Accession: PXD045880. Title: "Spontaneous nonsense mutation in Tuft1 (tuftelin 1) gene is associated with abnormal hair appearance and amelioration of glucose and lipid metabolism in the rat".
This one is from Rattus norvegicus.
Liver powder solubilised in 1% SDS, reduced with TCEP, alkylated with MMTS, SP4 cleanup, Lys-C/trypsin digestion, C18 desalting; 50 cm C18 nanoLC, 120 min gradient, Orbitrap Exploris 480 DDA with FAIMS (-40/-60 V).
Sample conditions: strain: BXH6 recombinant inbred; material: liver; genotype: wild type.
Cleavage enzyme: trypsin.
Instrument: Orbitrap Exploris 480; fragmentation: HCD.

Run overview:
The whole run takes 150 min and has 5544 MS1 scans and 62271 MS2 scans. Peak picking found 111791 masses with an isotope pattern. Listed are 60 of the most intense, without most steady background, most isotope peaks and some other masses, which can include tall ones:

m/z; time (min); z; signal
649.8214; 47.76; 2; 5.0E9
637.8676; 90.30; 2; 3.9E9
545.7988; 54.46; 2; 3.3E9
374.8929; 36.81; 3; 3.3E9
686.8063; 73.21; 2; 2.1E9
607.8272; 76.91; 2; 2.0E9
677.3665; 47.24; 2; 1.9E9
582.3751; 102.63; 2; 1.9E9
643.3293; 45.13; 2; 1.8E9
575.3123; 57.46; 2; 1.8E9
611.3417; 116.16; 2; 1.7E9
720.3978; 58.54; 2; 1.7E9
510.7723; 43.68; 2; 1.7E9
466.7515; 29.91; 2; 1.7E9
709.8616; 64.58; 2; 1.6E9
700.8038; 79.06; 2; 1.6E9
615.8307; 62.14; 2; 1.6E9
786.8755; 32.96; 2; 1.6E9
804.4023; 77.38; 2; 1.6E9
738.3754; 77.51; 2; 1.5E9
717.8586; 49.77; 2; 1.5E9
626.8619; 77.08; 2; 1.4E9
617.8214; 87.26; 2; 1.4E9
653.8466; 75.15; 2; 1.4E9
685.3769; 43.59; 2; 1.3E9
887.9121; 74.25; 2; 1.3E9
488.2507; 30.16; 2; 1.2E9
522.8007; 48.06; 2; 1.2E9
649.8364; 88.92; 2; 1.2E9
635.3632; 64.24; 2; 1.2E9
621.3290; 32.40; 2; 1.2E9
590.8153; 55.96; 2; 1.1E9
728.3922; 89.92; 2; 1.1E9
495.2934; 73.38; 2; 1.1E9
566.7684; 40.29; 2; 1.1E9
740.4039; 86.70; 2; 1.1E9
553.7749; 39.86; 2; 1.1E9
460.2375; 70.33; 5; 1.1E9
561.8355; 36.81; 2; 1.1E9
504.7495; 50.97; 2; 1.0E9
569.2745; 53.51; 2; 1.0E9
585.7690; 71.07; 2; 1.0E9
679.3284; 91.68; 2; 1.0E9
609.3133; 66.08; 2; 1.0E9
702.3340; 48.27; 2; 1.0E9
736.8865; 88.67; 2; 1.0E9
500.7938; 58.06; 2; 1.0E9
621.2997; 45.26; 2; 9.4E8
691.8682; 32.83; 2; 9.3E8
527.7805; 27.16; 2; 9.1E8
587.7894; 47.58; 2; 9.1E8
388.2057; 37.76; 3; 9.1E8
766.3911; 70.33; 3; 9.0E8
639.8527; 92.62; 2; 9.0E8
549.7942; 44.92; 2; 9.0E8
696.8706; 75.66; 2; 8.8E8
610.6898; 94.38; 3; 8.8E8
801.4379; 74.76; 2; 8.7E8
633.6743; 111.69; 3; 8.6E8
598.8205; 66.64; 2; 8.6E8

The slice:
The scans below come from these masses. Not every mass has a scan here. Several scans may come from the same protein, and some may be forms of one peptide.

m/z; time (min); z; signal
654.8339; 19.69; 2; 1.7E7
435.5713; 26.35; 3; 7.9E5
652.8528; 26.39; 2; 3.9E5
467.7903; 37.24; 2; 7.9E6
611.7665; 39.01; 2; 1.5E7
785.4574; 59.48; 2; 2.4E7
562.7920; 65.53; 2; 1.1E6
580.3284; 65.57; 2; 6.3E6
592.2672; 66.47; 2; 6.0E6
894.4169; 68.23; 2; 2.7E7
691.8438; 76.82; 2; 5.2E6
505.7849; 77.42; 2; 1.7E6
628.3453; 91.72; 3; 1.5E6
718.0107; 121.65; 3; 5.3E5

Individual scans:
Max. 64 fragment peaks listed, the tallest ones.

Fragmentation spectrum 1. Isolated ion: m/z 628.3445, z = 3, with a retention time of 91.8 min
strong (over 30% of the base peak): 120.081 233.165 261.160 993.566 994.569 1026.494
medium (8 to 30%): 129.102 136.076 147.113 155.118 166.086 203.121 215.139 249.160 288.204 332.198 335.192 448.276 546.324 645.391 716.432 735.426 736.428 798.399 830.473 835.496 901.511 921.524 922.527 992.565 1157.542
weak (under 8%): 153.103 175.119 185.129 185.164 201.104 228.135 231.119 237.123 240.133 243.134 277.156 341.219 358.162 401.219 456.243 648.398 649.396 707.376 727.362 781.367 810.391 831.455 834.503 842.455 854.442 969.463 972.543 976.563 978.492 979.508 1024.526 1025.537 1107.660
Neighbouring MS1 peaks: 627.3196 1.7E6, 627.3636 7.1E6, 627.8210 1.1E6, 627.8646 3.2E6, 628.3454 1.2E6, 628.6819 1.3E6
First choice: LEDIANAALAANAVTQVAK (fairly high)
Source protein: Sec1 family domain-containing protein 1 (Scfd1, Q62991)
Fragment annotation: y1 (147.113), y5 (546.324), y6 (645.391), y7 (716.432), y8 (830.473), y9 (901.511), y10 (972.543), b2 (243.134), b3 (358.162), b7 (727.362), b8 (798.399), y1-H2O (129.102), b8-NH3 (781.367), a2 (215.139)
Looks chimeric with: FLASVSTVLTSK/2 at m/z 626.86, with b2 (261.160), b3 (332.198), y3 (335.192), y4 (448.276), y7 (735.426), y9 (921.524), y10 (992.565)

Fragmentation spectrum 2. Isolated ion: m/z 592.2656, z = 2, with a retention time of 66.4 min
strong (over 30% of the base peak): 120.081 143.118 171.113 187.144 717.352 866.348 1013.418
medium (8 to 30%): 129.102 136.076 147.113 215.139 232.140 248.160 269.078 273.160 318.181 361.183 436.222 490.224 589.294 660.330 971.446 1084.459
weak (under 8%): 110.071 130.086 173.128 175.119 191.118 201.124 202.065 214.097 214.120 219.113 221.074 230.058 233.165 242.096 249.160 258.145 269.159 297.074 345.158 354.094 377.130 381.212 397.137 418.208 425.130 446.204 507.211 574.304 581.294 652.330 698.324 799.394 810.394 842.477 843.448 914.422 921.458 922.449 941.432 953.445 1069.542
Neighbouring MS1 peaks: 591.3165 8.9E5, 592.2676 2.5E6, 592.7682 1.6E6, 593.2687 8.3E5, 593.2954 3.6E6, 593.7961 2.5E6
First choice: VAFC[+45.9877]GAVEEGR (high)
Source protein: Aldehyde dehydrogenase family 16 member A1 (Aldh16a1, Q3T1L0)
Fragment annotation: y1 (175.119), y2 (232.140), y3 (361.183), y4 (490.224), y5 (589.294), y6 (660.330), y7 (717.352), y8 (866.348), y9 (1013.418), y9^2 (507.211), y10 (1084.459), b2 (171.113), b3 (318.181), a2 (143.118), internal AF-CO (191.118), internal AF (219.113), internal FC[+45.9877]-CO (269.078), internal FC[+45.9877] (297.074), internal FC[+45.9877]G (354.094), internal C[+45.9877]GAV (377.130), internal AFC[+45.9877]G (425.130), imm. F (120.081)

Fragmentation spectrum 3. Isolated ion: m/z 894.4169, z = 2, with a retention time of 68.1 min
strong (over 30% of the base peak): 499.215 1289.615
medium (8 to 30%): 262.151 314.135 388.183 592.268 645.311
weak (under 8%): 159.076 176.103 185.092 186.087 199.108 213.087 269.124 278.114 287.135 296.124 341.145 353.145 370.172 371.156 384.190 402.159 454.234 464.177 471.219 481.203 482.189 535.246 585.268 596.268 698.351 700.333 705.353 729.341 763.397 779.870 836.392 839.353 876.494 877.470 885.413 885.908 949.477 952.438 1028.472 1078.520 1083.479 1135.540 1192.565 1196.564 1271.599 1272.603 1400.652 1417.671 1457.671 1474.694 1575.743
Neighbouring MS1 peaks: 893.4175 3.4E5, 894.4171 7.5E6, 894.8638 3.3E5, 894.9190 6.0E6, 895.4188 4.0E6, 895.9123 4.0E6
First choice: DPTGQPGGELMLGGTDSR (high)
Source protein: Cathepsin D (Ctsd, P24268)
Fragment annotation: y2 (262.151), y5 (535.246), y6 (592.268), y7 (705.353), y8 (836.392), y9 (949.477), y10 (1078.520), y11 (1135.540), y12 (1192.565), y13 (1289.615), y13^2 (645.311), y14 (1417.671), y15 (1474.694), y16 (1575.743), b2 (213.087), b3 (314.135), b4 (371.156), b5 (499.215), b6 (596.268), b9 (839.353), b10 (952.438), b11 (1083.479), b12 (1196.564), y13-H2O (1271.599), y14-NH3 (1400.652), y14-H2O^2 (700.333), y15-NH3 (1457.671), y15-NH3^2 (729.341), b3-H2O (296.124), b4-H2O (353.145), b5-H2O (481.203), b5-NH3 (482.189), a2 (185.092), a5 (471.219), p-H2O^2 (885.413), p-NH3^2 (885.908), internal TG (159.076), internal GQ (186.087), internal PT (199.108), internal TGQ-H2O (269.124), internal TGQ (287.135), internal PGGE (341.145), internal PTGQ (384.190), internal PGGELM (585.268), y13-H2O+i (1272.603)

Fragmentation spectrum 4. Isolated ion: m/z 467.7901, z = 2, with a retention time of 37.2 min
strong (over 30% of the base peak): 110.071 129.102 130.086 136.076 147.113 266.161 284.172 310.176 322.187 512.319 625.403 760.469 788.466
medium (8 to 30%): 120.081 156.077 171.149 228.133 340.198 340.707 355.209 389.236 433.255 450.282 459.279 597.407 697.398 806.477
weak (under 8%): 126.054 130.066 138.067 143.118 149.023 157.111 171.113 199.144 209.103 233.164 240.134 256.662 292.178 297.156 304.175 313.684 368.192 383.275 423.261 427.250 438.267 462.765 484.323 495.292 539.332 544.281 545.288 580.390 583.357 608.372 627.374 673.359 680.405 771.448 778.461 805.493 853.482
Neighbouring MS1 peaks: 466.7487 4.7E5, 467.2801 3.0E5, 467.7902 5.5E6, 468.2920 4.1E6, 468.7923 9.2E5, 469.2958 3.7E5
First choice: RIIELYK (high)
Source protein: Transaldolase (Taldo1, Q9EQS0)
Fragment annotation: y1 (147.113), y2 (310.176), y3 (423.261), b3 (383.275), b4 (512.319), b4^2 (256.662), b5 (625.403), b6 (788.466), y1-H2O (129.102), y1-NH3 (130.086), b4-NH3 (495.292), b5-NH3 (608.372), a4 (484.323), a5 (597.407), a6 (760.469), p-NH3^2 (459.279), imm. Y (136.076)

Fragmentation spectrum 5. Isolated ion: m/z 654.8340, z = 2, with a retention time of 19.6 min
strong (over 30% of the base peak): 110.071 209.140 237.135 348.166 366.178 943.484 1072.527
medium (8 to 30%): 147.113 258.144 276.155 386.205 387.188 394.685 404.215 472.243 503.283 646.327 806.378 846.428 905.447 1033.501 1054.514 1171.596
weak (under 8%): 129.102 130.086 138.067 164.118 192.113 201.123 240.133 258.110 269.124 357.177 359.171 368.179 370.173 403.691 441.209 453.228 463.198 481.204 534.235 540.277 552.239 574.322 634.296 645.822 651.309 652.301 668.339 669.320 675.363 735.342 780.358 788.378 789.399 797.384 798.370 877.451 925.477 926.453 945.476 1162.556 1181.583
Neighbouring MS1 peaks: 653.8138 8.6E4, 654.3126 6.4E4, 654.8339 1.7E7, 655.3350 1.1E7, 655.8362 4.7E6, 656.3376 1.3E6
First choice: HVEPGNTAVQEK (high)
Source protein: Hydroxyacylglutathione hydrolase, mitochondrial (Hagh, O35952)
Fragment annotation: y1 (147.113), y2 (276.155), y3 (404.215), y4 (503.283), y5 (574.322), y6 (675.363), y8 (846.428), y9 (943.484), y9^2 (472.243), y10 (1072.527), y11 (1171.596), b2 (237.135), b3 (366.178), b6 (634.296), b7 (735.342), b7^2 (368.179), b8 (806.378), b8^2 (403.691), b9 (905.447), b9^2 (453.228), b10 (1033.501), b11 (1162.556), y1-H2O (129.102), y1-NH3 (130.086), y2-H2O (258.144), y3-H2O (386.205), y3-NH3 (387.188), y9-H2O (925.477), y9-NH3 (926.453), y10-H2O (1054.514), b3-H2O (348.166), b7-H2O^2 (359.171), b8-H2O^2 (394.685), a2 (209.140), a9 (877.451), p-H2O^2 (645.822), internal QE (258.110), internal PGN (269.124), internal VQE (357.177), internal PGNT (370.173), internal PGNTA (441.209), internal PGNTAV (540.277), imm. H (110.071), p-H2O^2+i (646.327)

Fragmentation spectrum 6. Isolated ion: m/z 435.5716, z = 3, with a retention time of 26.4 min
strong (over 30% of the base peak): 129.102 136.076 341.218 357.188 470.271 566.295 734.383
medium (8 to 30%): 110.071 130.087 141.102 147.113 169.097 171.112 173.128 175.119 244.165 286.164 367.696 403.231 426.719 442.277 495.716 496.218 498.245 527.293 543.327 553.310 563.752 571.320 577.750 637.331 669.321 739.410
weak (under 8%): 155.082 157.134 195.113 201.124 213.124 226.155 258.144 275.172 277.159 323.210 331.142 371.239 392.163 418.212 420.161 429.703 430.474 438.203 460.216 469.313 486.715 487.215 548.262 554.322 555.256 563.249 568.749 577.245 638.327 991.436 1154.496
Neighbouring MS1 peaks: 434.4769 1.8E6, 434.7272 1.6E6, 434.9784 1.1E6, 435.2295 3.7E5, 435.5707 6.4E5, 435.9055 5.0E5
First choice: RAEITPAYGAQK (high)
Source protein: Growth hormone-inducible transmembrane protein (Ghitm, Q5XIA8)
Fragment annotation: y1 (147.113), y2 (275.172), y4 (403.231), y5 (566.295), y6 (637.331), y7 (734.383), y7^2 (367.696), b3 (357.188), b4 (470.271), b5 (571.320), b5^2 (286.164), b7 (739.410), y1-H2O (129.102), y1-NH3 (130.087), y2-NH3 (258.144), b5-H2O (553.310), b5-H2O^2 (277.159), a4 (442.277), a5 (543.327), internal PA-CO (141.102), internal PA (169.097), internal PAYGA (460.216), imm. Y (136.076)

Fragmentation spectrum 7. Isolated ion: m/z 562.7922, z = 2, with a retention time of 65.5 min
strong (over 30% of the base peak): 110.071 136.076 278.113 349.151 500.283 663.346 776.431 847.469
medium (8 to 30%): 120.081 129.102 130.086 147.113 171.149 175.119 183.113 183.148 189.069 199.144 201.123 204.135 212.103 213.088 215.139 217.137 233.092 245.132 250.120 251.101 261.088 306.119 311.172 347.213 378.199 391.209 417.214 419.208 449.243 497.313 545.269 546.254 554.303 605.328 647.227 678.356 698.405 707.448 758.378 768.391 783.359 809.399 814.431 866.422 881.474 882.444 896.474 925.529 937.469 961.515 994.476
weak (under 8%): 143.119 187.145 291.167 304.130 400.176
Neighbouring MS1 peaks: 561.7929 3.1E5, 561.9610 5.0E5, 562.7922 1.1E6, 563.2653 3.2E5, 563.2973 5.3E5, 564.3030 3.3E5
First choice: YNALYPLDR (high)
Source protein: Exocyst complex component 8 (Exoc8, O54924)
Fragment annotation: y1 (175.119), y4 (500.283), y5 (663.346), y6 (776.431), y7 (847.469), y8 (961.515), b2 (278.113), b3 (349.151), b2-NH3 (261.088), a2 (250.120), imm. Y (136.076)
Looks chimeric with: MGAGMGFGLER/2 at m/z 563.27, with b2 (189.069), y6 (678.356), y7 (809.399), y8 (866.422), y10 (994.476)

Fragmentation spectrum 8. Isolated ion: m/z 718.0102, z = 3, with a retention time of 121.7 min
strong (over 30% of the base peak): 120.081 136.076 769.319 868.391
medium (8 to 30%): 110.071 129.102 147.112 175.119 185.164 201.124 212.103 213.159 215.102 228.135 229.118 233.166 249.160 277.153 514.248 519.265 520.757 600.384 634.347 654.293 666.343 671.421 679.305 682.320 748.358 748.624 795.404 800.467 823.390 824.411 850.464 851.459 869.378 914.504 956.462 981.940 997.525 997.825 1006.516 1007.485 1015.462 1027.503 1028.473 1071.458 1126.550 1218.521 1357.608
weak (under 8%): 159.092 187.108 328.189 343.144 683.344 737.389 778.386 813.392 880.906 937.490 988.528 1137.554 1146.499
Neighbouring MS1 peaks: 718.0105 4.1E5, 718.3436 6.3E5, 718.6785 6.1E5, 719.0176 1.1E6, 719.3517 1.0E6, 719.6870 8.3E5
First choice: IYFGSNIPNMFVDSSC[+45.9877]ALK (fairly high)
Source protein: a variant or close relative of Erlin-2 (Erlin2, B5DEH2)
Fragment annotation: y1 (147.112), y6 (654.293), y7 (769.319), y8 (868.391), y9 (1015.462), y10 (1146.499), y12 (1357.608), y12^2 (679.305), b2 (277.153), b6 (682.320), b7 (795.404), b9 (1006.516), b10 (1137.554), y1-H2O (129.102), b7-NH3 (778.386), a2 (249.160), internal VD-CO (187.108), internal PN (212.103), internal VD (215.102), internal NI (228.135), internal PNM (343.144), imm. F (120.081), imm. Y (136.076)

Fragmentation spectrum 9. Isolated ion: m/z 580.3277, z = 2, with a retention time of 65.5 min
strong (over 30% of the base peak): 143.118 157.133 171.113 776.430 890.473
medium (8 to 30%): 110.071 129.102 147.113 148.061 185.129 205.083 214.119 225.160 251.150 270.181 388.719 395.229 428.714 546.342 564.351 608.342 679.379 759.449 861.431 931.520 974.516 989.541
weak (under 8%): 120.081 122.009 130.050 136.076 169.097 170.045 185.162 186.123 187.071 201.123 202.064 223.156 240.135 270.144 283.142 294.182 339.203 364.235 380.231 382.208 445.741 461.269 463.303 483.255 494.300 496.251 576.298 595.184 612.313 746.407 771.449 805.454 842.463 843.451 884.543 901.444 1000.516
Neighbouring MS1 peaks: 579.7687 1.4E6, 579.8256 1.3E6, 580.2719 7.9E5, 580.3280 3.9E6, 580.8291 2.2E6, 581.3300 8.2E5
First choice: GLVNPANVTFK (high)
Source protein: Acyl-protein thioesterase 1 (Lypla1, P70470)
Fragment annotation: y1 (147.113), y2 (294.182), y3 (395.229), y4 (494.300), y5 (608.342), y6 (679.379), y7 (776.430), y7^2 (388.719), y8 (890.473), y8^2 (445.741), y9 (989.541), b2 (171.113), b3 (270.181), y1-H2O (129.102), a2 (143.118), internal PA (169.097), internal VN-CO (186.123), internal VT (201.123), internal VN (214.119), internal NPA (283.142), internal VNPA (382.208), internal PANVT (483.255), imm. F (120.081)

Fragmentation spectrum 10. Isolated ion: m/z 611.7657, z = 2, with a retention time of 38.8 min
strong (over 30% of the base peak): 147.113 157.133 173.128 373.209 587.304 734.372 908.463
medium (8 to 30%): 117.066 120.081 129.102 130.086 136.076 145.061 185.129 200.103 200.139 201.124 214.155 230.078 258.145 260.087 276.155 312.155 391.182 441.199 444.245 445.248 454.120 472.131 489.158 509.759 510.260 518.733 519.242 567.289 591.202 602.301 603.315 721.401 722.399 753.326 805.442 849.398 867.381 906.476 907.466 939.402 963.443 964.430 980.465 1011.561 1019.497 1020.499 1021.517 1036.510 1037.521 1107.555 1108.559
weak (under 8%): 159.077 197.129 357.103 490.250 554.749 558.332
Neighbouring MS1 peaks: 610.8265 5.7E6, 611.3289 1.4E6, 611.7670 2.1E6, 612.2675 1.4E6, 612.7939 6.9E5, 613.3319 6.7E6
First choice: SGDNDFPVDEK (high)
Source protein: Aldo-keto reductase family 1, member C13 (Akr1c13, A0A8I6AD50)
Fragment annotation: y1 (147.113), y2 (276.155), y3 (391.182), y4 (490.250), y5 (587.304), y6 (734.372), y7 (849.398), y8 (963.443), b2 (145.061), b3 (260.087), b5 (489.158), y1-H2O (129.102), y1-NH3 (130.086), y2-H2O (258.145), b4-NH3 (357.103), b5-NH3 (472.131), a2 (117.066), internal PVD (312.155), internal PVDE (441.199), imm. F (120.081)

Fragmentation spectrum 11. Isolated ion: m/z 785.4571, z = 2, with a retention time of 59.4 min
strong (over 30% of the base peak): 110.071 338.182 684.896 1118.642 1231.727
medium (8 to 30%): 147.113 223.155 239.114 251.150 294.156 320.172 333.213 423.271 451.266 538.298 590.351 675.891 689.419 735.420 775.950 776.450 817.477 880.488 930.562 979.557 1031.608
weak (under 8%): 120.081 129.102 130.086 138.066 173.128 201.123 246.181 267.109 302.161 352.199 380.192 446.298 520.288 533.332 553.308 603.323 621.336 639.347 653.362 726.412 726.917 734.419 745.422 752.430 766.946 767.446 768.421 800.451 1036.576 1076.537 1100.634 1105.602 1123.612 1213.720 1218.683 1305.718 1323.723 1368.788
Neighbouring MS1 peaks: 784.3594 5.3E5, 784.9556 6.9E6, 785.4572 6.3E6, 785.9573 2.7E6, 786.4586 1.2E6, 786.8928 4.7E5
First choice: VTHLSTLQVGSLSVK as its M+1 isotope (fairly high)
Source protein: a variant or close relative of Hydroxyacylglutathione hydrolase, mitochondrial (Hagh, O35952)
Fragment annotation: y1 (147.113), y2 (246.181), y3 (333.213), y4 (446.298), y5 (533.332), y6 (590.351), y7 (689.419), y8 (817.477), y9 (930.562), y10 (1031.608), y11 (1118.642), y12 (1231.727), y13 (1368.788), y13^2 (684.896), y14^2 (735.420), b2 (201.123), b3 (338.182), b4 (451.266), b5 (538.298), b6 (639.347), b7 (752.430), b8 (880.488), b9 (979.557), b10 (1036.576), b11 (1123.612), b13 (1323.723), y1-H2O (129.102), y1-NH3 (130.086), y8-NH3 (800.451), y11-H2O (1100.634), y12-H2O (1213.720), y13-H2O^2 (675.891), y14-H2O^2 (726.412), b3-H2O (320.172), b5-H2O (520.288), b6-H2O (621.336), b7-H2O (734.419), b11-H2O (1105.602), b11-H2O^2 (553.308), b12-H2O (1218.683), b13-H2O (1305.718), b13-H2O^2 (653.362), a2 (173.128), a4 (423.271), p-H2O^2 (775.950), internal HL-CO (223.155), internal TH (239.114), internal HL (251.150), internal THL (352.199), imm. H (110.071), y14-H2O^2+i (726.917), p-H2O^2+i (776.450)

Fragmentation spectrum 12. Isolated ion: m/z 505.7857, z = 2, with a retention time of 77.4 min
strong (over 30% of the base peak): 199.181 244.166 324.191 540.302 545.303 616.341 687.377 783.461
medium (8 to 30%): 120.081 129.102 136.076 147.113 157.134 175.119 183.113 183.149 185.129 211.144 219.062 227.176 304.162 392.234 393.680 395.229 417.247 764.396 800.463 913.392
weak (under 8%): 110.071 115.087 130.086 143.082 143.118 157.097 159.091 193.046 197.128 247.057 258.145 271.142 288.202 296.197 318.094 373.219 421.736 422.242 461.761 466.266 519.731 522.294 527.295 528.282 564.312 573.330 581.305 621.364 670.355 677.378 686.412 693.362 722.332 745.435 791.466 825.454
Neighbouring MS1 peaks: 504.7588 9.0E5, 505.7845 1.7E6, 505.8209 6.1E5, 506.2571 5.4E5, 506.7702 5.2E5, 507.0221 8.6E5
First choice: [-17.0265]-QVLAAQLER (high)
Source protein: Aldehyde dehydrogenase family 16 member A1 (Aldh16a1, Q3T1L0)
Fragment annotation: y1 (175.119), y2 (304.162), y3 (417.247), y4 (545.303), y5 (616.341), y6 (687.377), y7 (800.463), b3 (324.191), b4 (395.229), b5 (466.266), y4-H2O (527.295), y4-NH3 (528.282), y6-NH3 (670.355), a2 (183.113), a3 (296.197), internal AA-CO (115.087), internal AA (143.082), internal LA-CO (157.134), internal LA (185.129), internal AAQ (271.142)

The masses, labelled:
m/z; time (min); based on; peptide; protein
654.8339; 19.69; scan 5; HVEPGNTAVQEK; Hagh
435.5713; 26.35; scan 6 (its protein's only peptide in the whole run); RAEITPAYGAQK; Ghitm (rests on one peptide)
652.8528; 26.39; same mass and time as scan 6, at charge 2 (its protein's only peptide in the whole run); RAEITPAYGAQK; Ghitm (rests on one peptide)
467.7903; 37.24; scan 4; RIIELYK; Taldo1
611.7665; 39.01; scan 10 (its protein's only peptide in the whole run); SGDNDFPVDEK; Akr1c13 (rests on one peptide)
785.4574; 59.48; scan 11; VTHLSTLQVGSLSVK as its M+1 isotope; a variant or close relative of Hagh
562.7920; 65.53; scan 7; YNALYPLDR; Exoc8
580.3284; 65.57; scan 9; GLVNPANVTFK; Lypla1
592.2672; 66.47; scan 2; VAFC[+45.9877]GAVEEGR; Aldh16a1
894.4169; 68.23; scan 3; DPTGQPGGELMLGGTDSR; Ctsd
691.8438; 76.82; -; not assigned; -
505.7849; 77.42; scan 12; [-17.0265]-QVLAAQLER; Aldh16a1
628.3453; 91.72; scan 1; LEDIANAALAANAVTQVAK; Scfd1
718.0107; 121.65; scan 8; IYFGSNIPNMFVDSSC[+45.9877]ALK; a variant or close relative of Erlin2

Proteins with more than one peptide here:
- Scans 2 and 12: 2 peptides of Aldehyde dehydrogenase family 16 member A1 (Aldh16a1, Q3T1L0). These scans cover residues 246-256 and 604-612 of its 802 residues.
- Scans 5 and 11: 2 peptides of Hydroxyacylglutathione hydrolase, mitochondrial (Hagh, O35952) or of its close relatives.